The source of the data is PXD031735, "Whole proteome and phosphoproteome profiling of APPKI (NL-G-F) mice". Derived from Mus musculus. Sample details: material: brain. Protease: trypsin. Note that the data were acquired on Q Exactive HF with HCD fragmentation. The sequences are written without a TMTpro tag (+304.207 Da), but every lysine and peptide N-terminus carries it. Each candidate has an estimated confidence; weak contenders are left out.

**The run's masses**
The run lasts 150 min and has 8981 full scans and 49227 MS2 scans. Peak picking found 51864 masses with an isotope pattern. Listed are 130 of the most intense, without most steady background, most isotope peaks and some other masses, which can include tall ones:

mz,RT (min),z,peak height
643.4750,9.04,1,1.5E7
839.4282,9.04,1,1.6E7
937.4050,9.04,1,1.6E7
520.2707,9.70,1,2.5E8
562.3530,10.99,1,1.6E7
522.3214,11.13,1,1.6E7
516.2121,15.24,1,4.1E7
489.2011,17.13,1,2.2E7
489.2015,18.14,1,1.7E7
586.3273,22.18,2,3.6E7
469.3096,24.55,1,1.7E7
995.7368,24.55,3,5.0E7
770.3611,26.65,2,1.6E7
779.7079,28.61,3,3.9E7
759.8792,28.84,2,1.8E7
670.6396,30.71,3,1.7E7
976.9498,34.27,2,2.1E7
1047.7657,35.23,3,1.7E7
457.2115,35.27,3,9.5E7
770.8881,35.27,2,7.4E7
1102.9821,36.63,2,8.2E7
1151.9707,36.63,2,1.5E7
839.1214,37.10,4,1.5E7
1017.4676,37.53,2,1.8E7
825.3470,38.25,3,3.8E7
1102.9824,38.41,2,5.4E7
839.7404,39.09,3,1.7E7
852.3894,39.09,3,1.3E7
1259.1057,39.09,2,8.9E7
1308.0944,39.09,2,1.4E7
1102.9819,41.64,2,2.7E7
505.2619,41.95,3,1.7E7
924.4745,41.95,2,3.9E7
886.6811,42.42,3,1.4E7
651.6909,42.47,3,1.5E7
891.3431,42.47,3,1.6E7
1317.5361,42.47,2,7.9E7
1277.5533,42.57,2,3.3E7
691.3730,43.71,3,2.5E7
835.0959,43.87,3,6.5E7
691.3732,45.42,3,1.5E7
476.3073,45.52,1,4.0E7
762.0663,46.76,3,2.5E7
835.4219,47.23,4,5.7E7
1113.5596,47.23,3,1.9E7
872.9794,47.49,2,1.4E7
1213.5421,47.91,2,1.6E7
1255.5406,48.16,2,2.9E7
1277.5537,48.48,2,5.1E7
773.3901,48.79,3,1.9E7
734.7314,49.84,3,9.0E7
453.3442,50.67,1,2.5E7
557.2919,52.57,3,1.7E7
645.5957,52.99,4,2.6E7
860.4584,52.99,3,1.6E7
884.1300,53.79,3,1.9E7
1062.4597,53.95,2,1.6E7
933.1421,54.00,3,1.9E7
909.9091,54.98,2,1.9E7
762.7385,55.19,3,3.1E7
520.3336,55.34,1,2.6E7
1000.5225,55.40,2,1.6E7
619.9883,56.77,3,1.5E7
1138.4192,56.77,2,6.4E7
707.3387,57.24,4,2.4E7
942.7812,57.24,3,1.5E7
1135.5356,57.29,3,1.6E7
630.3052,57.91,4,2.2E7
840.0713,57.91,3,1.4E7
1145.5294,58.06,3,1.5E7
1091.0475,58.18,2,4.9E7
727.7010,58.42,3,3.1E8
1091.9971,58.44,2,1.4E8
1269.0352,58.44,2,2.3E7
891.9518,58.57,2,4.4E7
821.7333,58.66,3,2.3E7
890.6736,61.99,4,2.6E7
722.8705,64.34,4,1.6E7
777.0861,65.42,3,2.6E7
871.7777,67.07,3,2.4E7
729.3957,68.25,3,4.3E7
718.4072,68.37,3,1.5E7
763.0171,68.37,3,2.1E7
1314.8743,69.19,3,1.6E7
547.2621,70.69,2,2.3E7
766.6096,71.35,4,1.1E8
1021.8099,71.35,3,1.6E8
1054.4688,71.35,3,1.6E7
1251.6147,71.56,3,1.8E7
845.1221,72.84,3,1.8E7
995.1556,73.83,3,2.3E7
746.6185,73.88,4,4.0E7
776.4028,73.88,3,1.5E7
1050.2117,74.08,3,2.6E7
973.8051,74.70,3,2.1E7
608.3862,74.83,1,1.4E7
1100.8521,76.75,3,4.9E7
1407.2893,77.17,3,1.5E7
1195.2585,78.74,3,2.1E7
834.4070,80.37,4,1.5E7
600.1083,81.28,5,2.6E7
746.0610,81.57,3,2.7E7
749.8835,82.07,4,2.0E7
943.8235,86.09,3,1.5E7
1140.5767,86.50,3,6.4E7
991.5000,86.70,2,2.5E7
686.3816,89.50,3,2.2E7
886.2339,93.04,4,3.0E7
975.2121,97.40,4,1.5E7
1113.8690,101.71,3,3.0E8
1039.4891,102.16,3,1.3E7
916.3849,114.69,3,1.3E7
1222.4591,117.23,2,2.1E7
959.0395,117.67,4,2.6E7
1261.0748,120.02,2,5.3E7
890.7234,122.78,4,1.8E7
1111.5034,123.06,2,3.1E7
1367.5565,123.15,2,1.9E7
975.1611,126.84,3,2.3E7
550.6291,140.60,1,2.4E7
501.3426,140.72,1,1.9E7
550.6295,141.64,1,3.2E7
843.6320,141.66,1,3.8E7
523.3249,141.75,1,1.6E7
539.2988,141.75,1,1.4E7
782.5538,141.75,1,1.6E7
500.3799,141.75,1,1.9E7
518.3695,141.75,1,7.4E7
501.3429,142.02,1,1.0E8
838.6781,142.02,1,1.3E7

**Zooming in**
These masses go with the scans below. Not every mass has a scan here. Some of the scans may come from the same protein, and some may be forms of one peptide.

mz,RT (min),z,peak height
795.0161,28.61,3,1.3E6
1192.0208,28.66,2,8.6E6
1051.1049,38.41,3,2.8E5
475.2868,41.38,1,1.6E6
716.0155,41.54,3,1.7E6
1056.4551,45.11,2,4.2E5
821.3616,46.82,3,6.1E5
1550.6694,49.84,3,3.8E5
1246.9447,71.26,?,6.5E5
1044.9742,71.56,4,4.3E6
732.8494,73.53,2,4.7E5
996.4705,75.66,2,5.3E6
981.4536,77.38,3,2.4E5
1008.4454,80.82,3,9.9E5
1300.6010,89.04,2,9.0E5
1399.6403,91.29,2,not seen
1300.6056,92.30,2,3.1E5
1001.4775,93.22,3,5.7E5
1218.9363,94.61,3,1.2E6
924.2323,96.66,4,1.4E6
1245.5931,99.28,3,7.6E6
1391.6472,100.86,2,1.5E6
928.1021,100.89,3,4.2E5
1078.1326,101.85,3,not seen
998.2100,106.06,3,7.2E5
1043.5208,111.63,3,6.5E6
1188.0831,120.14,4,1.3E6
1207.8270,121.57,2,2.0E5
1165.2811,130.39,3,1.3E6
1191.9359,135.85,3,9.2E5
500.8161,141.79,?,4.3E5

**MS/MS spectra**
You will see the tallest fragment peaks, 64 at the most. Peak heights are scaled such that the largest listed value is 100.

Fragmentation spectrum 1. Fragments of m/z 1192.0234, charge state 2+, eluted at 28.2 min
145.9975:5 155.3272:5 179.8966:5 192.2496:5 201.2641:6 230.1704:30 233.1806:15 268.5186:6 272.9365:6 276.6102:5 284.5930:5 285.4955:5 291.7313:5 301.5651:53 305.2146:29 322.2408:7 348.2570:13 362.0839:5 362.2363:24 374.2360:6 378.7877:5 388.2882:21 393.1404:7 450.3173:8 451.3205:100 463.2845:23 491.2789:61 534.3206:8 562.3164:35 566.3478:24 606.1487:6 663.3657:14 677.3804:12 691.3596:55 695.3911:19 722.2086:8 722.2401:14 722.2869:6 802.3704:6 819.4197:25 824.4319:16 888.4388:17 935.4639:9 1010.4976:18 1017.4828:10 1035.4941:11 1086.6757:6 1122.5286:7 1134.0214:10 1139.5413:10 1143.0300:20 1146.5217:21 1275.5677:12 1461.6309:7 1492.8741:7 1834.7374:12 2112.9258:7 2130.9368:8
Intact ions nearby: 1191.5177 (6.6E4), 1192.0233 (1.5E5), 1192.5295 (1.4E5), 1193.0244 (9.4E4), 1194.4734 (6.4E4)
Sequence: GEAEQS[+79.9663]EEEGEEEDK
Match probability: 99%
Protein: Microtubule-associated protein 1B (Map1b, P14873)
Ions assigned:
intact tag	305.21
b1	362.24
y1	451.32
a2	463.28
b2	491.28
a3	534.32
b3	562.32
y2	566.35
a4	663.37
y3-H2O	677.38
b4	691.36
y3	695.39
b5	819.42
y4	824.43
b6-H3PO4	888.44
y5-H2O	935.46
y6	1010.50
b7-H3PO4	1017.48
y7	1139.54
precursor-H3PO4++	1143.03
b8-H3PO4	1146.52
b9-H3PO4	1275.57
b11-H3PO4	1461.63
b14-H3PO4	1834.74

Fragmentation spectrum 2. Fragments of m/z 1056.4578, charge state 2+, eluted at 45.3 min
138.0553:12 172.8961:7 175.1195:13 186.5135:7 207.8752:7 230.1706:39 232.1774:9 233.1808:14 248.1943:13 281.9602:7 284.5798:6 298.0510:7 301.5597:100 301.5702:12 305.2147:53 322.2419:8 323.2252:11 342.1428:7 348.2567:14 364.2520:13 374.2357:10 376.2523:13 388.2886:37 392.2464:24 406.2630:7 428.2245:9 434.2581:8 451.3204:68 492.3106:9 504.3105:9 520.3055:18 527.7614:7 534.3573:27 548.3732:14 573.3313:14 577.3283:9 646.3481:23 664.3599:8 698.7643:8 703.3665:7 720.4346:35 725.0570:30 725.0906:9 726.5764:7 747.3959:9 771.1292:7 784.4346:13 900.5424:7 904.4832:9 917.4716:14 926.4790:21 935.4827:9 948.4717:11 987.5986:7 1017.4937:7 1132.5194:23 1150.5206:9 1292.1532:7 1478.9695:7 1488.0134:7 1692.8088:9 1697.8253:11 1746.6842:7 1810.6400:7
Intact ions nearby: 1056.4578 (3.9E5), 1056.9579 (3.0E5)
Sequence: SQGST[+79.9663]SNS[+79.9663]DWM[+15.9949]K
Match probability: 45%
Next best: SQGSTS[+79.9663]NS[+79.9663]DWM[+15.9949]K [35%]; SQGST[+79.9663]S[+79.9663]NSDWM[+15.9949]K [10%]
Positional isomers that this scan does not fully resolve.
Protein: Microtubule-associated protein 1B (Map1b, P14873)
Ions assigned (top candidate):
intact tag	305.21
a1	364.25
b1	392.25
y1	451.32
a2	492.31
b2	520.31
y2-CH4SO	534.36
b3	577.33
b4-H2O	646.35
b4	664.36
y3-CH4SO	720.43
b5-H3PO4	747.40
y3	784.43
b7-H3PO4	948.47

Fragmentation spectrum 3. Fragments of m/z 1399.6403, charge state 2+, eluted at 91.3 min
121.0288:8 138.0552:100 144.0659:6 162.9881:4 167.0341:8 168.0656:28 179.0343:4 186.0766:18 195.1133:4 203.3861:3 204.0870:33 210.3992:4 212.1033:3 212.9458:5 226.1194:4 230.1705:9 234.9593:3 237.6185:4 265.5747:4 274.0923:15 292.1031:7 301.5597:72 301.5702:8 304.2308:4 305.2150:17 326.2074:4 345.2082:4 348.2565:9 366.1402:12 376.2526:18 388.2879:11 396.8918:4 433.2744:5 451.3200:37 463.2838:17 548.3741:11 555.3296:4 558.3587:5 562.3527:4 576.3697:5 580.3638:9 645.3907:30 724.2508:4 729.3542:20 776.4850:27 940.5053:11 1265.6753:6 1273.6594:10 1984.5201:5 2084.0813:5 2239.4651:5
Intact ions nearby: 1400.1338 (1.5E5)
Sequence: ASLS[+79.9663]PM[+15.9949]DEPVPDSES[+79.9663]PVEK
Match probability: 80%
Next best: ASLS[+79.9663]PM[+15.9949]DEPVPDS[+79.9663]ESPVEK [10%]
Positional isomers that this scan does not fully resolve.
Protein: Microtubule-associated protein 1B (Map1b, P14873)
Ions assigned (top candidate):
intact tag	305.22
a1	348.26
b1	376.25
y1	451.32
b2	463.28
a3	548.37
b3-H2O	558.36
y2-H2O	562.35
b3	576.37
y2	580.36
b4-H3PO4	645.39
y4	776.49
y9-H3PO4	1273.66

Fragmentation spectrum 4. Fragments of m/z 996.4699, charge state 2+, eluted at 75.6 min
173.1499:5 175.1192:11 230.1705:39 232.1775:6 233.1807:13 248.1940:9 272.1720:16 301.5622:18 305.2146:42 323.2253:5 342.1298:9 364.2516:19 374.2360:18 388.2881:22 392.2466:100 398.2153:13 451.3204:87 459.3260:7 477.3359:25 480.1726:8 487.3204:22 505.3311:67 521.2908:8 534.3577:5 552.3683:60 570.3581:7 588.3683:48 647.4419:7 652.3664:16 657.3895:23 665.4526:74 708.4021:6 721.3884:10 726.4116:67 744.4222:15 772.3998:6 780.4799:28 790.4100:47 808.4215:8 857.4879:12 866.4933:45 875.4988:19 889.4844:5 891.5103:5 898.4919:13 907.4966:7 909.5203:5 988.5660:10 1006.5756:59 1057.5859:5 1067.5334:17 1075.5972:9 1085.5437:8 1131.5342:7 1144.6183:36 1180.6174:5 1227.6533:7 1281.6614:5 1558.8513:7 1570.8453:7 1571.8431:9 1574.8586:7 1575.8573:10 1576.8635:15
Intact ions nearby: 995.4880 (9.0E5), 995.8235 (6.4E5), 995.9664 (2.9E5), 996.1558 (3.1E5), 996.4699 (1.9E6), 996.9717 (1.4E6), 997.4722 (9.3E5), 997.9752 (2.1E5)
Sequence: SLM[+15.9949]S[+79.9663]S[+79.9663]PEDLTK
Match probability: 99%
Protein: Microtubule-associated protein 1B (Map1b, P14873)
Ions assigned:
intact tag	305.21
int. PED	342.13
a1	364.25
b1	392.25
y1	451.32
a2	477.34
b2-H2O	487.32
b2	505.33
y2-H2O	534.36
y2	552.37
b3-CH4SO	588.37
y3-H2O	647.44
b3	652.37
y3	665.45
b4-H3PO4	721.39
y4	780.48
y5-H2O	891.51
y5	909.52
y6-H2O	988.57
y6	1006.58
y7-H3PO4	1075.60

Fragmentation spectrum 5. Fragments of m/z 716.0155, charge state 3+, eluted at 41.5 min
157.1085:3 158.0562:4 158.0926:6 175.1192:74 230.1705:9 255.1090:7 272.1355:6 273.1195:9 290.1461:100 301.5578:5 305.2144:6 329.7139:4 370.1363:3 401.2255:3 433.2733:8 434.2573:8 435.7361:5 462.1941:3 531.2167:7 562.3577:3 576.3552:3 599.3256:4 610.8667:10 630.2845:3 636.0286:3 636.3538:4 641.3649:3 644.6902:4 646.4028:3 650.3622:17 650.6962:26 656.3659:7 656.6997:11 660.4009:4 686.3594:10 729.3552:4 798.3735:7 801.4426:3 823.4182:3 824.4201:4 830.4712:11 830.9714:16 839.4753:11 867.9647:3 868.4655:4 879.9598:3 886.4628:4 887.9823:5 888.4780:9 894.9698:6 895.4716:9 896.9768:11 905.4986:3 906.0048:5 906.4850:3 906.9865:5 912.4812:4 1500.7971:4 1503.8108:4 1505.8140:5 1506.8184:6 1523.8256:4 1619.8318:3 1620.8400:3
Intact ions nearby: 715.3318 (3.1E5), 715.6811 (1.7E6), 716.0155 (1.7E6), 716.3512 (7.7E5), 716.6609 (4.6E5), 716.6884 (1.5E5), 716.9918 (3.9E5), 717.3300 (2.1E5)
Sequence: EKRES[+79.9663]VVS[+79.9663]GDDR with an M+1 precursor
Match probability: 99%
Protein: Microtubule-associated protein 1B (Map1b, P14873)
Ions assigned:
y1-H2O	157.11
y1-NH3	158.09
y1	175.12
y2-H2O	272.14
y2-NH3	273.12
y2	290.15
intact tag	305.21
b1	434.26
y4	462.19
y5-H3PO4	531.22
b4++	576.36
b5-H3PO4++	610.87
y6-H3PO4	630.28
b6-H3PO4++	660.40
y7-H3PO4	729.36

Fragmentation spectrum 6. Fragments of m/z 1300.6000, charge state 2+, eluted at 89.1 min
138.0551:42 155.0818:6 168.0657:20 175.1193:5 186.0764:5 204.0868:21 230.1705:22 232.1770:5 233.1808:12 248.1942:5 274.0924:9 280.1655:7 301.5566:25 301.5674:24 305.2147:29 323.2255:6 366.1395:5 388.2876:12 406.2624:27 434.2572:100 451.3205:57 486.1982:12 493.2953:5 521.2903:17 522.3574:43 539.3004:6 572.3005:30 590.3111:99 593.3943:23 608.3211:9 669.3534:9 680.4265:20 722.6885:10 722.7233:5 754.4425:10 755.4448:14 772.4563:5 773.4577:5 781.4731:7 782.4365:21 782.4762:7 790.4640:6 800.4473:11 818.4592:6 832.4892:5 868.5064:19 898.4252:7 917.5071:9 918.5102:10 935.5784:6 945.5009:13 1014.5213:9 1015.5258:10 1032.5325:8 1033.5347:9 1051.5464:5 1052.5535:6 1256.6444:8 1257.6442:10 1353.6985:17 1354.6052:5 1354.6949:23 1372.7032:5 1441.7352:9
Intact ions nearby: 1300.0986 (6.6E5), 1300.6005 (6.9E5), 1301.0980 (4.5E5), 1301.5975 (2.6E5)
Sequence: ESSPLYS[+79.9663]PGFS[+79.9663]DSTSAAK with an M+1 precursor
Match probability: 75%
Next best: ESS[+79.9663]PLYSPGFS[+79.9663]DSTSAAK with an M+1 precursor [15%]; ESSPLY[+79.9663]SPGFS[+79.9663]DSTSAAK with an M+1 precursor [5%]
Positional isomers that this scan does not fully resolve.
Protein: Microtubule-associated protein 1B (Map1b, P14873)
Ions assigned (top candidate):
int. PG	155.08
intact tag	305.21
a1	406.26
b1	434.26
y1	451.32
a2	493.30
b2	521.29
y2	522.36
b3-H2O	590.31
y3	593.39
b3	608.32
y4	680.43
y5	781.47
y5 13C	782.48
a5	790.46
b5-H2O	800.45
b5	818.46
y6	868.51
y8-H3PO4	1052.55
y10-H3PO4	1256.64
y10-H3PO4 13C	1257.64
y11-H3PO4	1353.70
y11-H3PO4 13C	1354.69

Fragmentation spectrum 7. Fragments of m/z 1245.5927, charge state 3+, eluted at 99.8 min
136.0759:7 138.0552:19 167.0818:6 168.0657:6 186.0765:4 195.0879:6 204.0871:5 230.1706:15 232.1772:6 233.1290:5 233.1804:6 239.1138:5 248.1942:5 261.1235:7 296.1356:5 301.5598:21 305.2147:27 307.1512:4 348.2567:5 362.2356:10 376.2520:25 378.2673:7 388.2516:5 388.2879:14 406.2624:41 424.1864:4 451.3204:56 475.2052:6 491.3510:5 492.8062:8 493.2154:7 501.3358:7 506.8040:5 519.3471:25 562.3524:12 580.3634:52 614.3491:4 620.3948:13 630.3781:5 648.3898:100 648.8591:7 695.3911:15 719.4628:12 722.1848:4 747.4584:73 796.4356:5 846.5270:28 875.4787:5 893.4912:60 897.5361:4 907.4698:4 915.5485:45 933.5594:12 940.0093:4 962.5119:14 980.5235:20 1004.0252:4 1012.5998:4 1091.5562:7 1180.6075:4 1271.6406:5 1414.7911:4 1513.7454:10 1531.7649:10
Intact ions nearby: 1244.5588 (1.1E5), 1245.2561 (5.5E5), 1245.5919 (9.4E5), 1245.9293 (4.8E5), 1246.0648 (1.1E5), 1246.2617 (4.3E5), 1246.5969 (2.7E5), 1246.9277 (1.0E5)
Sequence: TLEVVSPS[+79.9663]QSVTGSAGHT[+79.9663]PYYQSPTDEK with an M+1 precursor
Match probability: 35%
Next best: TLEVVS[+79.9663]PSQSVTGSAGHT[+79.9663]PYYQSPTDEK with an M+1 precursor [25%]; TLEVVSPSQS[+79.9663]VTGSAGHT[+79.9663]PYYQSPTDEK with an M+1 precursor [5%]; something unlisted [35%]
Positional isomers that this scan does not fully resolve.
Protein: Microtubule-associated protein 1B (Map1b, P14873), if the peptide is right
Ions assigned (top candidate):
immonium Y	136.08
int. GH	195.09
int. PY-CO	233.13
int. PY	261.12
intact tag	305.21
a1	378.27
b1	406.26
int. PYY	424.19
y1	451.32
a2	491.35
b2-H2O	501.34
b2	519.35
y2-H2O	562.35
y2	580.36
a3	620.39
b3-H2O	630.38
b3	648.39
y3	695.39
a4	719.46
b4	747.46
y4	796.44
b5	846.53
y5-H2O	875.48
y5	893.49
b6-H2O	915.55
b6	933.56
y6-H2O	962.51
y6	980.52
b7-H2O	1012.60
y7-NH3	1091.56
y8	1271.64
y10-H2O	1513.75
y10	1531.76

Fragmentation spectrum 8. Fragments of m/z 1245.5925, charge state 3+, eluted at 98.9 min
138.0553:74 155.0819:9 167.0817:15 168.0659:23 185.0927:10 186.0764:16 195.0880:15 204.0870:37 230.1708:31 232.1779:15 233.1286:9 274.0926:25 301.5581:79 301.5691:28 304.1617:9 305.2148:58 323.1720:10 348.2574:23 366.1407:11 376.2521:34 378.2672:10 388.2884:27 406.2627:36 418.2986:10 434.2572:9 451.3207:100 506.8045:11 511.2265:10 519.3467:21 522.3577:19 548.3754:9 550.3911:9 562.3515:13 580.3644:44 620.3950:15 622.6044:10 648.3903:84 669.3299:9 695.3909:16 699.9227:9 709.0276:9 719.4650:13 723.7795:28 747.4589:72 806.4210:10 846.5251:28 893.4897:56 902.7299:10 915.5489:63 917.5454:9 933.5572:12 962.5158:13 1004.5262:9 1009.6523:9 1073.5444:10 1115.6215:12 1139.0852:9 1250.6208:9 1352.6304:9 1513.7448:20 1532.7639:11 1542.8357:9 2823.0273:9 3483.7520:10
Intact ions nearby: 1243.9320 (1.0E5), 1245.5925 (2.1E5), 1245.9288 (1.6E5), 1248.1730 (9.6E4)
Sequence: TLEVVS[+79.9663]PSQSVTGSAGHTPYYQS[+79.9663]PTDEK with an M+1 precursor
Match probability: 45%
Next best: TLEVVSPSQSVTGSAGHT[+79.9663]PYYQS[+79.9663]PTDEK with an M+1 precursor [20%]; TLEVVSPS[+79.9663]QSVTGSAGHTPYYQS[+79.9663]PTDEK with an M+1 precursor [15%]; TLEVVSPSQS[+79.9663]VTGSAGHTPYYQS[+79.9663]PTDEK with an M+1 precursor [5%]; something unlisted [15%]
Positional isomers that this scan does not fully resolve.
Protein: Microtubule-associated protein 1B (Map1b, P14873)
Ions assigned (top candidate):
int. PS-H2O	167.08
int. PS	185.09
int. GH	195.09
intact tag	305.21
int. VVS[+79.9663]	366.14
a1	378.27
b1	406.26
y1	451.32
b2	519.35
y2-H2O	562.35
y2	580.36
a3	620.40
b3	648.39
y3	695.39
a4	719.47
b4	747.46
b5	846.53
y5	893.49
b6-H3PO4	915.55
y6-H3PO4	962.52
y10-H3PO4	1513.74

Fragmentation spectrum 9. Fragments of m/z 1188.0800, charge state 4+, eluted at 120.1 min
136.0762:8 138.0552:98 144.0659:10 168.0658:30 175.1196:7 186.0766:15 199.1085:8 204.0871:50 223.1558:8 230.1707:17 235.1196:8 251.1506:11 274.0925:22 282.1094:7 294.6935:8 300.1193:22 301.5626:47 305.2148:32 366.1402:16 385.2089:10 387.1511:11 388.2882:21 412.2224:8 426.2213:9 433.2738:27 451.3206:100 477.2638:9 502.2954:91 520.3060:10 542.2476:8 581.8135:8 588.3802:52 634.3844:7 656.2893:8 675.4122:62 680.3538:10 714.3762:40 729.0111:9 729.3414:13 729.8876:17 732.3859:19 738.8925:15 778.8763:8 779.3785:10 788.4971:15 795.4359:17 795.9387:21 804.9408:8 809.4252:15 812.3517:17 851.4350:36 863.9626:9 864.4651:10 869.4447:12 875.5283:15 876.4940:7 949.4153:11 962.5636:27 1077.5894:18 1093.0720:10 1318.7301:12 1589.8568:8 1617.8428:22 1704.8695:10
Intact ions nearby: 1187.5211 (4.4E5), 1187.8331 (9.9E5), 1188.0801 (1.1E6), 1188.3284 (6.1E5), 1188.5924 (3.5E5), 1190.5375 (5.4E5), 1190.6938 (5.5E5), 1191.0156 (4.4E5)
Sequence: QS[+79.9663]PDHPTLGASVLHITENGPTEVDYSPSDIQDSSLSHK with an M+2 precursor
Match probability: 99%
Protein: Microtubule-associated protein 1B (Map1b, P14873)
Ions assigned:
immonium Y	136.08
int. PT	199.11
int. LH-CO	223.16
int. HP	235.12
int. LH	251.15
int. PSD-H2O	282.11
y2++	294.69
int. PSD	300.12
intact tag	305.21
int. SPSD	387.15
b5-H3PO4++	426.22
b1	433.27
y1	451.32
b2-H3PO4	502.30
int. PTEVD	542.25
b8-H3PO4++	581.81
y2	588.38
int. PSDIQD	656.29
y3	675.41
b16+++	680.35
b4-H3PO4	714.38
b11-H2O++	729.34
b12-H3PO4++	738.89
b12-H2O++	778.88
b12-H2O++ 13C	779.38
y4	788.50
b13-H3PO4++	795.44
b13-H3PO4++ 13C	795.94
y12++	809.43
b4	812.35
b5-H3PO4	851.44
b14-H3PO4++	863.96
b14-H3PO4++ 13C	864.47
y5	875.53
b5	949.42
y6	962.56
y7	1077.59
y9	1318.73
b13-H3PO4	1589.86
y12	1617.84
y13	1704.87

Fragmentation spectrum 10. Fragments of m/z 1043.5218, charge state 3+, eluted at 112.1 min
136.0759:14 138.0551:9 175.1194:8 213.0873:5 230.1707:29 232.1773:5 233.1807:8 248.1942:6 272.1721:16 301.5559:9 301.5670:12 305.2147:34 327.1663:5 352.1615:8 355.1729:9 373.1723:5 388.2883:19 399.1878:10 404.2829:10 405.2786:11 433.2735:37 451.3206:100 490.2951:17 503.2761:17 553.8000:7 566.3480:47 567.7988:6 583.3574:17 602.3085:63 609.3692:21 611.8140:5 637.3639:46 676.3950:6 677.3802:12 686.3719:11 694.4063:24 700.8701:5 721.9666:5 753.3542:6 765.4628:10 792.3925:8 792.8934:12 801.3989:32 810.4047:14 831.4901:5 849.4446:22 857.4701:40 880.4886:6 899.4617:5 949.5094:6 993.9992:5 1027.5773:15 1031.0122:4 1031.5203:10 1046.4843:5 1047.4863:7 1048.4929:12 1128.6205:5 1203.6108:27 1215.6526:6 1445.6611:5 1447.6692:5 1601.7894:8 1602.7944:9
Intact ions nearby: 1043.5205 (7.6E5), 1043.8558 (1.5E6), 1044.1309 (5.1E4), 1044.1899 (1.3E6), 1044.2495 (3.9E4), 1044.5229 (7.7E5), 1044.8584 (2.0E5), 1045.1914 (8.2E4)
Sequence: QGFPDRES[+79.9663]PVSDLTSTGLYQDK
Match probability: 99%
Protein: Microtubule-associated protein 1B (Map1b, P14873)
Ions assigned:
immonium Y	136.08
int. PD	213.09
intact tag	305.21
int. PVSD	399.19
a1	405.28
b1	433.27
y1	451.32
b2	490.30
b6++	503.28
y2	566.35
b7++	567.80
b8-H3PO4++	602.31
a3	609.37
b3	637.36
y3-H2O	676.40
y3-NH3	677.38
y3	694.41
b12-H3PO4++	801.40
b5	849.44
y4	857.47
y6	1027.58
b17-H3PO4++	1031.01
b17-H3PO4++ 13C	1031.52
y7	1128.62
b8-H3PO4	1203.61
y8	1215.65
b12-H3PO4	1601.79
b12-H3PO4 13C	1602.79

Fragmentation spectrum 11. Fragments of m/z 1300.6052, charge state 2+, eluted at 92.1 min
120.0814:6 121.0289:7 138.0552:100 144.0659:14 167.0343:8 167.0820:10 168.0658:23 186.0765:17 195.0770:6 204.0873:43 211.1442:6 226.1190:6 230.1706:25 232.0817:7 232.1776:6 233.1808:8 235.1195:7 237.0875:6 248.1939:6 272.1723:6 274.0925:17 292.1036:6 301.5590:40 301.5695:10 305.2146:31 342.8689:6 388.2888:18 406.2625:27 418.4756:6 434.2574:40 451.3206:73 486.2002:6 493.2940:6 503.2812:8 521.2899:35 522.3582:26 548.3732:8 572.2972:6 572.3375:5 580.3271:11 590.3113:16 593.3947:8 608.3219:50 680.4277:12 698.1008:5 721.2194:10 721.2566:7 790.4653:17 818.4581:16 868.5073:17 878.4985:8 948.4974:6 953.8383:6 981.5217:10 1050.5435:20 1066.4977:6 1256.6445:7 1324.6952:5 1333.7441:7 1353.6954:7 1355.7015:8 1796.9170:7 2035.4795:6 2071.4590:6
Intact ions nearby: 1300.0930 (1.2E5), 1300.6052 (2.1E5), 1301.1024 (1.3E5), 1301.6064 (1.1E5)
Sequence: ESSPLYS[+79.9663]PGFS[+79.9663]DSTSAAK with an M+1 precursor
Match probability: 98%
Protein: Microtubule-associated protein 1B (Map1b, P14873)
Ions assigned:
immonium F	120.08
int. PL	211.14
intact tag	305.21
a1	406.26
b1	434.26
y1	451.32
a2	493.29
b2-H2O	503.28
b2	521.29
y2	522.36
a3	580.33
b3-H2O	590.31
y3	593.39
b3	608.32
y4	680.43
a5	790.47
b5	818.46
y6	868.51
b6	981.52
b7-H3PO4	1050.54
y10-H3PO4	1256.64
y11-H3PO4	1353.70

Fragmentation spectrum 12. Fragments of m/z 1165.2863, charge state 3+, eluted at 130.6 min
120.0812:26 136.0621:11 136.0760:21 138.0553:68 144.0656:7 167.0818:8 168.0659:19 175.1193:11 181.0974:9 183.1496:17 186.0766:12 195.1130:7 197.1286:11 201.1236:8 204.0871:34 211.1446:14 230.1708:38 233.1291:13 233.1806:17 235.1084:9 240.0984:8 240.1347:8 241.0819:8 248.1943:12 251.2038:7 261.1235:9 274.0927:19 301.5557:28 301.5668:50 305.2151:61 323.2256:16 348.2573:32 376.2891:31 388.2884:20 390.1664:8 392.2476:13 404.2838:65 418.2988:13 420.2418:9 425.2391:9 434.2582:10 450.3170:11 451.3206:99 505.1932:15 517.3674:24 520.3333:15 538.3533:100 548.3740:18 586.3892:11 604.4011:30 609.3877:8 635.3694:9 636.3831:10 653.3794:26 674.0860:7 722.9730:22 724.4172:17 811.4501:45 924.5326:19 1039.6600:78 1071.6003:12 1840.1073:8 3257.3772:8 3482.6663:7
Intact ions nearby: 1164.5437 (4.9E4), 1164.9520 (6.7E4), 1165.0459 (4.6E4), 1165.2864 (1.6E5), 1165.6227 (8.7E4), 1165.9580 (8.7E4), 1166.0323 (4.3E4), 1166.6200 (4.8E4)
Sequence: VLSPLRS[+79.9663]PPLLGSESPYEDFLSADSK with an M+1 precursor
Match probability: 80%
Next best: VLSPLRSPPLLGSES[+79.9663]PYEDFLSADSK with an M+1 precursor [5%]; something unlisted [15%]
Positional isomers that this scan does not fully resolve.
Protein: Microtubule-associated protein 1B (Map1b, P14873)
Ions assigned (top candidate):
immonium F	120.08
immonium Y	136.08
int. PL-CO	183.15
int. PP	195.11
int. LS	201.12
int. PL	211.14
int. PY-CO	233.13
int. PY	261.12
intact tag	305.22
a1	376.29
int. PYE	390.17
b1	404.28
y1	451.32
int. PYED	505.19
b2	517.37
y2	538.35
b3-H2O	586.39
b3	604.40
y3-H2O	635.37
y3	653.38
y4	724.42
y5	811.45
y6	924.53
b7-H3PO4	1039.66
y7	1071.60

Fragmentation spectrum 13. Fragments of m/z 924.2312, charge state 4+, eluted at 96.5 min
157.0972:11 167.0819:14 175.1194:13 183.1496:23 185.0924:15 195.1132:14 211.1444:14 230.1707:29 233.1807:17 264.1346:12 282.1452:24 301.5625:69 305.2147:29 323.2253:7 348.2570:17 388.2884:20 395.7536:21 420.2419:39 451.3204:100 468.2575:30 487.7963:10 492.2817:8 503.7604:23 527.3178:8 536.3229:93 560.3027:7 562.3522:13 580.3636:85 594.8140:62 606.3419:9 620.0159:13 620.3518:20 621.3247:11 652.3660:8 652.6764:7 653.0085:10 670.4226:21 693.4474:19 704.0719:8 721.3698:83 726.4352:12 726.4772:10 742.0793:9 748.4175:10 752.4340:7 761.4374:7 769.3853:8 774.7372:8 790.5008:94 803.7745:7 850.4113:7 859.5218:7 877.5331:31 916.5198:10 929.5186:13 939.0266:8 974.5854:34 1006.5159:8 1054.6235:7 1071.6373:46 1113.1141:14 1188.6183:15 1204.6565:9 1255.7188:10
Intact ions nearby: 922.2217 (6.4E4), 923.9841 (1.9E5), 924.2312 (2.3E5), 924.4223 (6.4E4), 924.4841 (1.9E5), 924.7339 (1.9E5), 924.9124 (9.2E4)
Sequence: DVSDERLS[+79.9663]PAKS[+79.9663]PSLSPSPPSPIEK with an M+1 precursor
Match probability: 45%
Next best: DVSDERLS[+79.9663]PAKSPSLS[+79.9663]PSPPSPIEK with an M+1 precursor [40%]; DVSDERLS[+79.9663]PAKSPS[+79.9663]LSPSPPSPIEK with an M+1 precursor [10%]
Positional isomers that this scan does not fully resolve.
Protein: Microtubule-associated protein 1B (Map1b, P14873)
Ions assigned (top candidate):
int. PS-CO	157.10
int. PS-H2O	167.08
int. PI-CO	183.15
int. PS	185.09
int. PP	195.11
int. PI	211.14
int. PSP-H2O	264.13
int. PSP	282.15
intact tag	305.21
y4++	395.75
b1	420.24
y1	451.32
y6++	487.80
int. PPSPI	492.28
b6++	503.76
y7-H2O++	527.32
y7++	536.32
b7++	560.30
y2-H2O	562.35
y2	580.36
b8-H3PO4++	594.81
b3	606.34
int. PPSPIE	621.32
y3	693.45
b4	721.37
y4	790.50
b5	850.41
y5-H2O	859.52
y5	877.53
y6	974.59
b6	1006.52
y7	1071.64
b8-H3PO4	1188.62
y9	1255.72

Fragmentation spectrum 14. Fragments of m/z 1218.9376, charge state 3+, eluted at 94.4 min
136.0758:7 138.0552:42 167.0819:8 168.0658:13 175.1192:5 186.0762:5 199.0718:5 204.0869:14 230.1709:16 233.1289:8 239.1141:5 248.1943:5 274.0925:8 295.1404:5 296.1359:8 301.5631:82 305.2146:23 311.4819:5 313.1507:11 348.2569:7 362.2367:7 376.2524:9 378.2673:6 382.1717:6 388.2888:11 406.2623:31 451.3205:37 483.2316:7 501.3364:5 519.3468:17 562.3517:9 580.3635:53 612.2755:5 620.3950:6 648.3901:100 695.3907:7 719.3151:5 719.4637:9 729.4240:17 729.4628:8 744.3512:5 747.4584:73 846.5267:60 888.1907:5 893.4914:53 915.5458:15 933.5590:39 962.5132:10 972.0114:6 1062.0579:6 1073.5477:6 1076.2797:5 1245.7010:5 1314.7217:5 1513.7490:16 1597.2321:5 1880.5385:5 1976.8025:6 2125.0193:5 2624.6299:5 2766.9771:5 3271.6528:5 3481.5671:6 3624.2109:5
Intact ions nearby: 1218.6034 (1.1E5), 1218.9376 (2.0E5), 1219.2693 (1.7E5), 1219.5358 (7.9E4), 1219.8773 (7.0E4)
Sequence: TLEVVSPSQSVTGSAGHTPYYQS[+79.9663]PTDEK with an M+1 precursor
Match probability: 98%
Protein: Microtubule-associated protein 1B (Map1b, P14873)
Ions assigned:
immonium Y	136.08
int. HT	239.11
int. PSQ-H2O	295.14
int. GHT	296.14
intact tag	305.21
int. PSQ	313.15
a1	378.27
b1	406.26
y1	451.32
b2-H2O	501.34
b2	519.35
y2-H2O	562.35
y2	580.36
a3	620.40
b3	648.39
y3	695.39
a4	719.46
b4	747.46
b5	846.53
y5	893.49
b6-H2O	915.55
b6	933.56
y6-H3PO4	962.51
b19-NH3++	1062.06
b9	1245.70
b10-H2O	1314.72
y10-H3PO4	1513.75
y17-H3PO4	2125.02

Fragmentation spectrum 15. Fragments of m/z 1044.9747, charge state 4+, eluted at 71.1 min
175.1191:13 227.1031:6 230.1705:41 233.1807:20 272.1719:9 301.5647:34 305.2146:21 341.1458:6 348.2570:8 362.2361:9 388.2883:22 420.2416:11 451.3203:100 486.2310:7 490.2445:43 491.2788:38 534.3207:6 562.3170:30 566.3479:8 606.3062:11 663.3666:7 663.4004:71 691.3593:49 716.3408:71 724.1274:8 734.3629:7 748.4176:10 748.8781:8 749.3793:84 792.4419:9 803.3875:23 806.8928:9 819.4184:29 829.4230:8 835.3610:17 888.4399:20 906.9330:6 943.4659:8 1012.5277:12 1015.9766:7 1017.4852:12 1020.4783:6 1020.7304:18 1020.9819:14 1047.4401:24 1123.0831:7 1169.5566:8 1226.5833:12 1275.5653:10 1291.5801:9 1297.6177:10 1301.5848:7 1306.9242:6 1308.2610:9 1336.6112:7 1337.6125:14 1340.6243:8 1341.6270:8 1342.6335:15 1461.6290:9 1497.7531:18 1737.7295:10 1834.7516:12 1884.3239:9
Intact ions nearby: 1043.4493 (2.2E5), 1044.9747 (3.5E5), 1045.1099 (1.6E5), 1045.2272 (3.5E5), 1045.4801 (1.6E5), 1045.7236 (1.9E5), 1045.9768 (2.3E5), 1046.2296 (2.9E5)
Against scan 1, the neutral mass is about 1793.84 Da heavier. The peaks in common include scan 1's b1, b2, b3, b4, b5, y1 and y2.
Sequence: GEAEQS[+79.9663]EEEGEEEDKAEDAREEGYEPDK
Match probability: 99%
Protein: Microtubule-associated protein 1B (Map1b, P14873)
Ions assigned:
int. EP	227.10
intact tag	305.21
b1	362.24
y1	451.32
int. AREE	486.23
b2	491.28
a3	534.32
b3	562.32
y2	566.35
a4	663.37
y3	663.40
b4	691.36
int. EDKA	748.42
y10++	749.38
y4	792.44
y11++	806.89
b5	819.42
b6-H3PO4	888.44
y13++	906.93
y6	1012.53
b7-H3PO4	1017.49
precursor-H3PO4++++	1020.48
precursor-H3PO4++++ 13C	1020.73
precursor-H3PO4++++ 13C2	1020.98
y14++	1123.08
b9-H3PO4	1275.57
b18-H3PO4++	1291.58
b11-H3PO4	1461.63
y10	1497.75
b14-H3PO4	1834.75

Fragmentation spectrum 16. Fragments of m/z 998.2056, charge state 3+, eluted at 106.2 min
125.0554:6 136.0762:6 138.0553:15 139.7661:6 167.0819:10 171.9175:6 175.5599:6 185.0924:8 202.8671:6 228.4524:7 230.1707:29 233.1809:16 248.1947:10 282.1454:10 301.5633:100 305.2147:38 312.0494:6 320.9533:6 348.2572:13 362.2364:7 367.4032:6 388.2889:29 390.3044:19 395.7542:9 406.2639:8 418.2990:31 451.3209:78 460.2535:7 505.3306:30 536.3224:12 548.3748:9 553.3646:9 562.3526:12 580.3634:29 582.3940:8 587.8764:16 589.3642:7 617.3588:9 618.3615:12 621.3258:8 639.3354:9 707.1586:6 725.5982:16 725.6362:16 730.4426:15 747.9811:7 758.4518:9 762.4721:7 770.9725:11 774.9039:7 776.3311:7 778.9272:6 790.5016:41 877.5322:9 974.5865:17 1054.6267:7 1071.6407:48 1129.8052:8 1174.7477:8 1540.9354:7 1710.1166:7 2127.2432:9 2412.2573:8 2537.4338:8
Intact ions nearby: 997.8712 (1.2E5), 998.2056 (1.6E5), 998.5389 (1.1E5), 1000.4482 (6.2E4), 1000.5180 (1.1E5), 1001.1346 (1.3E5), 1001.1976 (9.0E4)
Sequence: LSPAKS[+79.9663]PSLS[+79.9663]PSPPSPIEK with an M+1 precursor
Match probability: 50%
Next best: LSPAKS[+79.9663]PSLSPS[+79.9663]PPSPIEK with an M+1 precursor [40%]; LSPAKS[+79.9663]PS[+79.9663]LSPSPPSPIEK with an M+1 precursor [10%]
Positional isomers that this scan does not fully resolve.
Protein: Microtubule-associated protein 1B (Map1b, P14873)
Ions assigned (top candidate):
int. SP-H2O	167.08
int. SP	185.09
int. PSP	282.15
intact tag	305.21
a1	390.30
y4++	395.75
b1	418.30
y1	451.32
b2	505.33
y7++	536.32
b5++	553.36
y2-H2O	562.35
y2	580.36
b6-H3PO4++	587.88
int. PPSPIE	621.33
y4	790.50
y5	877.53
y6	974.59
y7	1071.64
b6-H3PO4	1174.75
b17	2412.26

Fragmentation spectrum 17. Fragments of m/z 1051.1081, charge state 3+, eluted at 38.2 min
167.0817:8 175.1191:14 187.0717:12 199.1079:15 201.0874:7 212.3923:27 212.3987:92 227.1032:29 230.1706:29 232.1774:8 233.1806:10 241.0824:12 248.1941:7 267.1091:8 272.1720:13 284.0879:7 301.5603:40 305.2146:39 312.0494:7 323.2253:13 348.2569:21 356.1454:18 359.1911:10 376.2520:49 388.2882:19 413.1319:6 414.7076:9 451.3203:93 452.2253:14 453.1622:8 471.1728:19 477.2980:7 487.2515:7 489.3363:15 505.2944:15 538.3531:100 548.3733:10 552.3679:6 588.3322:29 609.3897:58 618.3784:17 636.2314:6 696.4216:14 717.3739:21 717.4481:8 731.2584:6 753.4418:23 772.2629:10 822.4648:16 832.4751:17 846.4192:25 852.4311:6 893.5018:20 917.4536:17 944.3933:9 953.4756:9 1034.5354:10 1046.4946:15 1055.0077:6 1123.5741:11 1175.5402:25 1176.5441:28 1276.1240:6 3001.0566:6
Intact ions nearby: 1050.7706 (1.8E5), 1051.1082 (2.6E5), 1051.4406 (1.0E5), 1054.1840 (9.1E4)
Sequence: AET[+79.9663]EEAEEPEEDGEDNAS[+79.9663]GSASK with an M+2 precursor
Match probability: 90%
Next best: AET[+79.9663]EEAEEPEEDGEDN[+0.9840]AS[+79.9663]GSASK with an M+1 precursor [10%]
A deamidated peptide is hard to tell from a heavier isotope of the unmodified one.
Protein: Microtubule-associated protein 1B (Map1b, P14873)
Ions assigned (top candidate):
int. GE	187.07
int. EP-CO	199.11
int. EA	201.09
int. EP	227.10
intact tag	305.21
a1	348.26
int. EEP	356.15
b1	376.25
y1	451.32
int. PEED	471.17
a2	477.30
b2	505.29
y2	538.35
b3-H3PO4	588.33
y3	609.39
y4	696.42
b4-H3PO4	717.37
y5	753.44
y6-H3PO4	822.46
b5-H3PO4	846.42
y7-H3PO4	893.50
b6-H3PO4	917.45
b5	944.39
b7-H3PO4	1046.49
b8-H3PO4	1175.54
b8-H3PO4 13C	1176.54

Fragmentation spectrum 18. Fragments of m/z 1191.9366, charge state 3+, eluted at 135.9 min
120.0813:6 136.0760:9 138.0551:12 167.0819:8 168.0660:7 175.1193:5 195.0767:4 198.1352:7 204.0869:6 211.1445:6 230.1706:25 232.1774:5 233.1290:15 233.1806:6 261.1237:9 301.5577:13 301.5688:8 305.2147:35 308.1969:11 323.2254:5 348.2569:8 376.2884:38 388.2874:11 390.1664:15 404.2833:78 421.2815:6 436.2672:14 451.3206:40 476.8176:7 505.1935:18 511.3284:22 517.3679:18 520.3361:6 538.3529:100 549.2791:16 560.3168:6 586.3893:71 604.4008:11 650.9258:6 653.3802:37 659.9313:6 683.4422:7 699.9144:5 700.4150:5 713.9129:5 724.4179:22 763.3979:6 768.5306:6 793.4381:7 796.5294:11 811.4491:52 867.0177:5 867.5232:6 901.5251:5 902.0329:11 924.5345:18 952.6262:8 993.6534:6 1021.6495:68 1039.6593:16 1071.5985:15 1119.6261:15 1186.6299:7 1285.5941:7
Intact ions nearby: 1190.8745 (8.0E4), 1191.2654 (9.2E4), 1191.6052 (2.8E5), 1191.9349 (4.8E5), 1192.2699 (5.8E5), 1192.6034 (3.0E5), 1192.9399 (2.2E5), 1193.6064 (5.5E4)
Sequence: VLS[+79.9663]PLRS[+79.9663]PPLLGSESPYEDFLSADSK with an M+1 precursor
Match probability: 60%
Next best: VLS[+79.9663]PLRSPPLLGSES[+79.9663]PYEDFLSADSK with an M+1 precursor [30%]; VLS[+79.9663]PLRSPPLLGSESPY[+79.9663]EDFLSADSK with an M+1 precursor [5%]
Positional isomers that this scan does not fully resolve.
Protein: Microtubule-associated protein 1B (Map1b, P14873)
Ions assigned (top candidate):
immonium F	120.08
immonium Y	136.08
int. PL	211.14
int. PY-CO	233.13
int. PY	261.12
intact tag	305.21
int. PPL	308.20
a1	376.29
int. PYE	390.17
b1	404.28
int. PPLL	421.28
y1	451.32
b6-H3PO4++	476.82
int. PYED	505.19
b2	517.37
y2	538.35
b7-H3PO4++	560.32
b3-H3PO4	586.39
y3	653.38
b4-H3PO4	683.44
b10-H3PO4++	713.91
y4	724.42
y5-H2O	793.44
b5-H3PO4	796.53
y5	811.45
y6	924.53
b6-H3PO4	952.63
y7	1071.60
b7-H3PO4	1119.63
y8	1186.63

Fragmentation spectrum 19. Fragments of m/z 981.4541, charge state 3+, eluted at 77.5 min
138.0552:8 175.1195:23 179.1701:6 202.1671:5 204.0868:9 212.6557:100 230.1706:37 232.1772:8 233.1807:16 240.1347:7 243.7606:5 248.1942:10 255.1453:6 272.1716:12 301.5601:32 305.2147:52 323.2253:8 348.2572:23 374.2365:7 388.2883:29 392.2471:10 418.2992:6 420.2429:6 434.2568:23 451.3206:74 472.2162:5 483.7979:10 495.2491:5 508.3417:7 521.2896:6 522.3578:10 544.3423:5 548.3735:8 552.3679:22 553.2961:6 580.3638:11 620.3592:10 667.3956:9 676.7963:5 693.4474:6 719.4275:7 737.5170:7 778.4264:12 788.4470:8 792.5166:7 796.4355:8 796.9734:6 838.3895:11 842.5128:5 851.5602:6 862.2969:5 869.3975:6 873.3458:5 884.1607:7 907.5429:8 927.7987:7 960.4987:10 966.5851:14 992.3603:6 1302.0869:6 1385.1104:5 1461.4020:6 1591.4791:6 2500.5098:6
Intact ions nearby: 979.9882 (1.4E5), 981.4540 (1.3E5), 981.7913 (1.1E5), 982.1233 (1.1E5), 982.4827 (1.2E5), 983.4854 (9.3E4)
Sequence: ESVVS[+79.9663]GDDRAEEDM[+15.9949]DDVLEK
Match probability: 99%
Protein: Microtubule-associated protein 1B (Map1b, P14873)
Ions assigned:
intact tag	305.21
b1	434.26
y1	451.32
int. DRAE	472.22
b2	521.29
y2	580.36
b3	620.36
y3	693.45
b4	719.43
b5-H3PO4	788.45
y4	792.52
b13-H3PO4++	838.39
y5	907.54
b7-H3PO4	960.50

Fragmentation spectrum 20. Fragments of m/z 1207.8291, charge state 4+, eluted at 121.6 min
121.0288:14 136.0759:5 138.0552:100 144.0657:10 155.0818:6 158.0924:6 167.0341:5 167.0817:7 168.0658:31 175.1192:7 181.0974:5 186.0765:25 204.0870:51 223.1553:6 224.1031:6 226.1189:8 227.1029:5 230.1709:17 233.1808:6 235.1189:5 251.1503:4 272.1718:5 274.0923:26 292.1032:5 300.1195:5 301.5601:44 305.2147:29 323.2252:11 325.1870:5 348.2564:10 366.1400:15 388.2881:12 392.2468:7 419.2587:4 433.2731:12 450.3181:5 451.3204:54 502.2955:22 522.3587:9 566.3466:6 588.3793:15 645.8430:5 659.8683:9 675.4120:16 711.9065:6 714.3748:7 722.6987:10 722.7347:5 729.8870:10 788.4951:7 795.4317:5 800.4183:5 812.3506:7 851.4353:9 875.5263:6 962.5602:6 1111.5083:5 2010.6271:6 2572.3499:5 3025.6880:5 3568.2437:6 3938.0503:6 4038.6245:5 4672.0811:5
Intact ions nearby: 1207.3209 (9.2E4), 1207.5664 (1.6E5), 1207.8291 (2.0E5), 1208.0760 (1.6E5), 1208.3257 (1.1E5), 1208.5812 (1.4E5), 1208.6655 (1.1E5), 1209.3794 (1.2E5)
Sequence: QS[+79.9663]PDHPTLGASVLHITENGPTEVDYSPS[+79.9663]DIQDSSLSHK with an M+1 precursor
Match probability: 50%
Next best: QS[+79.9663]PDHPTLGASVLHITENGPTEVDYS[+79.9663]PSDIQDSSLSHK with an M+1 precursor [20%]; QS[+79.9663]PDHPTLGASVLHITENGPTEVDY[+79.9663]SPSDIQDSSLSHK with an M+1 precursor [5%]; QS[+79.9663]PDHPTLGASVLHIT[+79.9663]ENGPTEVDYSPSDIQDSSLSHK with an M+1 precursor [5%]; something unlisted [20%]
Positional isomers that this scan does not fully resolve.
Protein: Microtubule-associated protein 1B (Map1b, P14873)
Ions assigned (top candidate):
immonium Y	136.08
intact tag	305.21
b1	433.27
y1	451.32
b2-H3PO4	502.30
y2	588.38
b10-H3PO4++	645.84
y9++	659.87
y3	675.41
b4-H3PO4	714.37
y4	788.50
b13-H3PO4++	795.43
y12-H3PO4++	800.42
b4	812.35
b5-H3PO4	851.44
y5	875.53
y6	962.56

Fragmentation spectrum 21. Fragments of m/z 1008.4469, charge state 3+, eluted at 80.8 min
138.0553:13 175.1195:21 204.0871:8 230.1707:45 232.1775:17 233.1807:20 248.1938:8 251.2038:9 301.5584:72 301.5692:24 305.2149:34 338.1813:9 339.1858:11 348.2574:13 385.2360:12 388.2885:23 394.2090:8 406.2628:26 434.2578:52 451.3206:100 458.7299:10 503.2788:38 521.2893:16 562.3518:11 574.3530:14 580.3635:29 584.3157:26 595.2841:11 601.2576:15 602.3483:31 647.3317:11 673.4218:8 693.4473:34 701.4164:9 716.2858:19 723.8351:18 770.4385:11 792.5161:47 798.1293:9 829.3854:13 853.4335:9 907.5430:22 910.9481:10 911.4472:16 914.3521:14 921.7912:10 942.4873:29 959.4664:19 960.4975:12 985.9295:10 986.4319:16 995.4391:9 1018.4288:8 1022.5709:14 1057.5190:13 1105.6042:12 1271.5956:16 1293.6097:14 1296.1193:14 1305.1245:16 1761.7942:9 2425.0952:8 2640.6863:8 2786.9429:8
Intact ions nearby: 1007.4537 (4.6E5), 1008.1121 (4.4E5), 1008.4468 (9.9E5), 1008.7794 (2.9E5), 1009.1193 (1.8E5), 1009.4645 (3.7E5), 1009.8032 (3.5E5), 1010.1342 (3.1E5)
Sequence: ES[+79.9663]VVS[+79.9663]GDDRAEEDM[+15.9949]DDVLEK with an M+1 precursor
Match probability: 99%
Protein: Microtubule-associated protein 1B (Map1b, P14873)
Ions assigned:
intact tag	305.21
a1	406.26
b1	434.26
y1	451.32
b2-H3PO4	503.28
y2-H2O	562.35
y2	580.36
b2	601.26
b3-H3PO4	602.35
y3	693.45
b4-H3PO4	701.42
y4	792.52
y5	907.54
y6	1022.57
y7-CH4SO	1105.60

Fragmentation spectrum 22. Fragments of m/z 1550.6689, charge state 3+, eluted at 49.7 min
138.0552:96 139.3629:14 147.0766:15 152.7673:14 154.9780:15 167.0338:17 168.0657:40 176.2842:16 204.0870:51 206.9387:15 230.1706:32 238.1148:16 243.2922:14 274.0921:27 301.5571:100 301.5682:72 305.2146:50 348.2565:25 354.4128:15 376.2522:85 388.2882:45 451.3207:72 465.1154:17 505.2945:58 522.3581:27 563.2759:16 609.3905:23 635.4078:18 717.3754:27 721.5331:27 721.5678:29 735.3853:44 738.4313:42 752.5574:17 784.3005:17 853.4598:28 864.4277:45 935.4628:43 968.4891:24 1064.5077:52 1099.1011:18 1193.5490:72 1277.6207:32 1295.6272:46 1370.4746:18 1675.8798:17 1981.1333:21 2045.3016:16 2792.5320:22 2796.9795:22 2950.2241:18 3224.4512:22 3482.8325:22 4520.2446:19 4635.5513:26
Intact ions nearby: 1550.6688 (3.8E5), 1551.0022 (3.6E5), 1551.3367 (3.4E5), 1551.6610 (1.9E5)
Sequence: AETEEAEEPEEDGEDNASGSAS[+79.9663]KHS[+79.9663]PTEDDESAK
Match probability: 25%
Next best: AETEEAEEPEEDGEDNAS[+79.9663]GSASKHS[+79.9663]PTEDDESAK [25%]; AETEEAEEPEEDGEDNASGS[+79.9663]ASKHS[+79.9663]PTEDDESAK [25%]; something unlisted [25%]
Positional isomers that this scan does not fully resolve.
Protein: Microtubule-associated protein 1B (Map1b, P14873), if the peptide is right
Ions assigned (top candidate):
intact tag	305.21
a1	348.26
b1	376.25
y1	451.32
b2	505.29
y2	522.36
y3	609.39
b4-H2O	717.38
b4	735.39
y4	738.43
y5	853.46
b5	864.43
b6	935.46
y6	968.49
b7	1064.51
b8	1193.55
y9-H2O	1277.62
y9	1295.63

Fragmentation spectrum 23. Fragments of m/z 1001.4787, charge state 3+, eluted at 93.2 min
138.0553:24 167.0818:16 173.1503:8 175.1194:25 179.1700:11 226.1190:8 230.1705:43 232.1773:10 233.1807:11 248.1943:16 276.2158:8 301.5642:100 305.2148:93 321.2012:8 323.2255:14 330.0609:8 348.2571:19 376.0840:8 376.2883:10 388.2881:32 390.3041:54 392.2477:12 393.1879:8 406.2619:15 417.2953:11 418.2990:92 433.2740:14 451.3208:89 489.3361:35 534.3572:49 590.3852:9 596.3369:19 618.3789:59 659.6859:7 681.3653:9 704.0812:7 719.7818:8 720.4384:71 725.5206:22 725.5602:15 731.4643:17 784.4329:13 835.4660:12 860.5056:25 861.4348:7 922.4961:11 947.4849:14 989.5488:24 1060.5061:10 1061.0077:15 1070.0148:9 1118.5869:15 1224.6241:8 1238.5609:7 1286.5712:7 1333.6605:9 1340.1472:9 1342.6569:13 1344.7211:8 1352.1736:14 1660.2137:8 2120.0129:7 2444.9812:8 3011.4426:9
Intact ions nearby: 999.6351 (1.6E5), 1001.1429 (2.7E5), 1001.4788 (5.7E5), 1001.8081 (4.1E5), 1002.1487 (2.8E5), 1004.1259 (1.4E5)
Sequence: IAELEEERSQGSTS[+79.9663]NSDWM[+15.9949]K with an M+1 precursor
Match probability: 25%
Next best: IAELEEERSQGSTSNS[+79.9663]DWM[+15.9949]K with an M+1 precursor [25%]; IAELEEERSQGS[+79.9663]TSNSDWM[+15.9949]K with an M+1 precursor [20%]; IAELEEERSQGST[+79.9663]SNSDWM[+15.9949]K with an M+1 precursor [20%]
Positional isomers that this scan does not fully resolve.
Protein: Microtubule-associated protein 1B (Map1b, P14873)
Ions assigned (top candidate):
intact tag	305.21
a1	390.30
b1	418.30
y1	451.32
b2	489.34
y2-CH4SO	534.36
a3	590.39
b3	618.38
b9++	681.37
y3-CH4SO	720.44
b4	731.46
y3	784.43
y4-CH4SO	835.47
b5	860.51
y5-CH4SO	922.50
b6	989.55
b17-H3PO4++	1060.51
b17-H3PO4++ 13C	1061.01
b7	1118.59
b17-H3PO4	2120.01

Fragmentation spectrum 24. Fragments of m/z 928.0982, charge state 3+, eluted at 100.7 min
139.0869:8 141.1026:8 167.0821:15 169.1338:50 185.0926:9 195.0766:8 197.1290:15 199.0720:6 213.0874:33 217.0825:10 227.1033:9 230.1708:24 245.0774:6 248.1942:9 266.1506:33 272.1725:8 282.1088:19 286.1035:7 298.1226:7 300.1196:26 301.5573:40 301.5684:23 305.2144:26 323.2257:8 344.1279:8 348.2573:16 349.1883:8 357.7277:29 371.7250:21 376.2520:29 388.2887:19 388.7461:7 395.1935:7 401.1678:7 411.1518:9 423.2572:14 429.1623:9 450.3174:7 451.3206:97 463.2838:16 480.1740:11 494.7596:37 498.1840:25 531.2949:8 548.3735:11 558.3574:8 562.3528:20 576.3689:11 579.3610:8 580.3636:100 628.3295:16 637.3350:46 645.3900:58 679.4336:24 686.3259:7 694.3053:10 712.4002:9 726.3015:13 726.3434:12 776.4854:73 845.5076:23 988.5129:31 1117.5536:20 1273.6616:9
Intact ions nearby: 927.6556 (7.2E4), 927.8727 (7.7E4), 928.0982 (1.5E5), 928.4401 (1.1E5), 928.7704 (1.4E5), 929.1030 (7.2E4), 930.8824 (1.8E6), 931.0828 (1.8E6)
Sequence: ASLS[+79.9663]PMDEPVPDSES[+79.9663]PVEK
Match probability: 98%
Protein: Microtubule-associated protein 1B (Map1b, P14873)
Ions assigned:
int. PV-CO	169.13
int. PD-CO	185.09
int. PV	197.13
int. SE-H2O	199.07
int. PD	213.09
int. SE	217.08
int. EP	227.10
int. DE	245.08
int. PDS-H2O	282.11
int. PDS	300.12
intact tag	305.21
int. PMD	344.13
a1	348.26
b1	376.25
y4++	388.75
y5-H3PO4++	423.26
int. PDSE	429.16
y1	451.32
b2	463.28
y7-H3PO4++	531.29
a3	548.37
b3-H2O	558.36
y2-H2O	562.35
b3	576.37
y2	580.36
y9-H3PO4++	637.34
b4-H3PO4	645.39
y3	679.43
y9++	686.33
y4	776.49
y5-H3PO4	845.51
b7-H3PO4	988.51
b8-H3PO4	1117.55
y9-H3PO4	1273.66

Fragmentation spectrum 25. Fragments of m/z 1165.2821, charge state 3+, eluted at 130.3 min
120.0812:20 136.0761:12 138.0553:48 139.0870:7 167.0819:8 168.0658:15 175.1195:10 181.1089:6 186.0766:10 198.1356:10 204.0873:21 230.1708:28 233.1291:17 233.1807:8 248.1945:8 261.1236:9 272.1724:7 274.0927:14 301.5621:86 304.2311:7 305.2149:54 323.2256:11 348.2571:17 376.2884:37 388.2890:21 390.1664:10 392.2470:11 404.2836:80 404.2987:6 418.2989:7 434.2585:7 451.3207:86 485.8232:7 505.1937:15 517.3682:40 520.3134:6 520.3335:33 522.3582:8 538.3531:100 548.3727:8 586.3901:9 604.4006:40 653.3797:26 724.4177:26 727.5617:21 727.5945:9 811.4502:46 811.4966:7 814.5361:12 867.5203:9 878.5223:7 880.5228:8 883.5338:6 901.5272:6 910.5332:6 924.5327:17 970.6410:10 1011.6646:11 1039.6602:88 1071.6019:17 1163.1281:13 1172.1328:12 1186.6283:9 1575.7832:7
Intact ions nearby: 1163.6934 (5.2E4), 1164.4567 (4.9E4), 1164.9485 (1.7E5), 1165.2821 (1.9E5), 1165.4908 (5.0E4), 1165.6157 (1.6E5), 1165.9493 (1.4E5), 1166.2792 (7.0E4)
Sequence: VLSPLRS[+79.9663]PPLLGSESPYEDFLSADSK with an M+1 precursor
Match probability: 75%
Next best: VLSPLRSPPLLGSES[+79.9663]PYEDFLSADSK with an M+1 precursor [20%]
Positional isomers that this scan does not fully resolve.
Protein: Microtubule-associated protein 1B (Map1b, P14873)
Ions assigned (top candidate):
immonium F	120.08
immonium Y	136.08
int. PY-CO	233.13
int. PY	261.12
intact tag	305.21
a1	376.29
int. PYE	390.17
b1	404.28
y1	451.32
b6++	485.82
int. PYED	505.19
b2	517.37
y2	538.35
b3-H2O	586.39
b3	604.40
y3	653.38
y4	724.42
y5	811.45
b5	814.54
b15-H3PO4++	910.53
y6	924.53
b6	970.64
b7-H3PO4	1039.66
y7	1071.60
y8	1186.63
y11	1575.78

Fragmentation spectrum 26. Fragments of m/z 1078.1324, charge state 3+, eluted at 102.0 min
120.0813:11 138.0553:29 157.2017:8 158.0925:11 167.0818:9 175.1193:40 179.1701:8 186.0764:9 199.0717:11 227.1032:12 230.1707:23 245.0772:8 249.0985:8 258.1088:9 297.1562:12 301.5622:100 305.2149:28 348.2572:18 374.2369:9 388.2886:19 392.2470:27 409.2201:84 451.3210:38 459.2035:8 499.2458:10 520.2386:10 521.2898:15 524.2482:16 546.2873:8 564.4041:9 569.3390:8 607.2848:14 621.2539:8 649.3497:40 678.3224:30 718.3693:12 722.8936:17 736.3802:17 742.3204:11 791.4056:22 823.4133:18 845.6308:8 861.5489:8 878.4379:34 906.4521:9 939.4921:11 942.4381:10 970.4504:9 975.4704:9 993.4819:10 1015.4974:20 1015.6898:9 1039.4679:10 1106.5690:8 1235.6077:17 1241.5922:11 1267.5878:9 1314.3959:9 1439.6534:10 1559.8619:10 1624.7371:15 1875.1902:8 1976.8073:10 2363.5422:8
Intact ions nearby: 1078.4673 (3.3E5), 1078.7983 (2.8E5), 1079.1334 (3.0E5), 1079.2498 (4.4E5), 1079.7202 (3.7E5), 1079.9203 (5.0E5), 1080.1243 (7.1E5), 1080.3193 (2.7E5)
Sequence: SEQSSM[+15.9949]S[+79.9663]IEFGQESPEHSLAM[+15.9949]DFSR
Match probability: 95%
Protein: Microtubule-associated protein 1B (Map1b, P14873)
Ions assigned:
immonium F	120.08
y1-NH3	158.09
y1	175.12
intact tag	305.21
b1	392.25
y3	409.22
b2	521.29
y4	524.25
y5-CH4SO	607.28
b3	649.35
y6-CH4SO	678.32
b4-H2O	718.37
b4	736.38
y6	742.32
y7-CH4SO	791.41
b5	823.41
y8-CH4SO	878.44
b6-CH4SO	906.45
y8	942.44
b6	970.45
y9-CH4SO	1015.50
b7-H3PO4	1039.47
y11-CH4SO	1241.59

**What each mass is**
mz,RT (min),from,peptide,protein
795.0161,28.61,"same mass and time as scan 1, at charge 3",GEAEQS[+79.9663]EEEGEEEDK,Map1b
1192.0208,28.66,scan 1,GEAEQS[+79.9663]EEEGEEEDK,Map1b
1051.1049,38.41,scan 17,AET[+79.9663]EEAEEPEEDGEDNAS[+79.9663]GSASK with an M+2 precursor,Map1b
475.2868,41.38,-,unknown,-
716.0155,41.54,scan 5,EKRES[+79.9663]VVS[+79.9663]GDDR with an M+1 precursor,Map1b
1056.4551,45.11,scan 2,SQGST[+79.9663]SNS[+79.9663]DWM[+15.9949]K (site uncertain),Map1b
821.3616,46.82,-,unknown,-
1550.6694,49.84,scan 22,AETEEAEEPEEDGEDNASGSAS[+79.9663]KHS[+79.9663]PTEDDESAK (only a guess),"Map1b, if the peptide is right"
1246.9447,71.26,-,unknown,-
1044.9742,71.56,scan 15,GEAEQS[+79.9663]EEEGEEEDKAEDAREEGYEPDK,Map1b
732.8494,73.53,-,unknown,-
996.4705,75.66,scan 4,SLM[+15.9949]S[+79.9663]S[+79.9663]PEDLTK,Map1b
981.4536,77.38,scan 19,ESVVS[+79.9663]GDDRAEEDM[+15.9949]DDVLEK,Map1b
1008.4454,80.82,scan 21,ES[+79.9663]VVS[+79.9663]GDDRAEEDM[+15.9949]DDVLEK with an M+1 precursor,Map1b
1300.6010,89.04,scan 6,ESSPLYS[+79.9663]PGFS[+79.9663]DSTSAAK with an M+1 precursor (site uncertain),Map1b
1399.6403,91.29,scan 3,ASLS[+79.9663]PM[+15.9949]DEPVPDSES[+79.9663]PVEK (site uncertain),Map1b
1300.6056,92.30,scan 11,ESSPLYS[+79.9663]PGFS[+79.9663]DSTSAAK with an M+1 precursor,Map1b
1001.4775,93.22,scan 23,IAELEEERSQGSTS[+79.9663]NSDWM[+15.9949]K with an M+1 precursor (site uncertain),Map1b
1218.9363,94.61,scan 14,TLEVVSPSQSVTGSAGHTPYYQS[+79.9663]PTDEK with an M+1 precursor,Map1b
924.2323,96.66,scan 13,DVSDERLS[+79.9663]PAKS[+79.9663]PSLSPSPPSPIEK with an M+1 precursor (site uncertain),Map1b
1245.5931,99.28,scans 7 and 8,TLEVVS[+79.9663]PSQSVTGSAGHTPYYQS[+79.9663]PTDEK with an M+1 precursor (site uncertain),Map1b
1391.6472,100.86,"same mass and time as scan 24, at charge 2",ASLS[+79.9663]PMDEPVPDSES[+79.9663]PVEK,Map1b
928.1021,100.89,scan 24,ASLS[+79.9663]PMDEPVPDSES[+79.9663]PVEK,Map1b
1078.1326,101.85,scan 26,SEQSSM[+15.9949]S[+79.9663]IEFGQESPEHSLAM[+15.9949]DFSR,Map1b
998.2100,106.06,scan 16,LSPAKS[+79.9663]PSLS[+79.9663]PSPPSPIEK with an M+1 precursor (site uncertain),Map1b
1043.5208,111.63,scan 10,QGFPDRES[+79.9663]PVSDLTSTGLYQDK,Map1b
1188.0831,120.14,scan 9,QS[+79.9663]PDHPTLGASVLHITENGPTEVDYSPSDIQDSSLSHK with an M+2 precursor,Map1b
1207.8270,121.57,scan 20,QS[+79.9663]PDHPTLGASVLHITENGPTEVDYSPS[+79.9663]DIQDSSLSHK with an M+1 precursor (site uncertain),Map1b
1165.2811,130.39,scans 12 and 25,VLSPLRS[+79.9663]PPLLGSESPYEDFLSADSK with an M+1 precursor (site uncertain),Map1b
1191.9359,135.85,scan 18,VLS[+79.9663]PLRS[+79.9663]PPLLGSESPYEDFLSADSK with an M+1 precursor (site uncertain),Map1b
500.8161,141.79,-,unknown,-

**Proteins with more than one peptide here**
- Scans 1, 2, 3, 4, 5, 6, 8, 9, 10, 11, 12, 13, 14, 15, 16, 17, 18, 19, 20, 21, 23, 24, 25 and 26: 17 peptides of Microtubule-associated protein 1B (Map1b, P14873). These scans cover residues 328-347, 825-835, 943-965, 985-1035, 1240-1264, 1312-1339, 1370-1414, 1431-1452, 1636-1698 and 1787-1804 of its 2464 residues. Scans 7 and 22 may belong here too.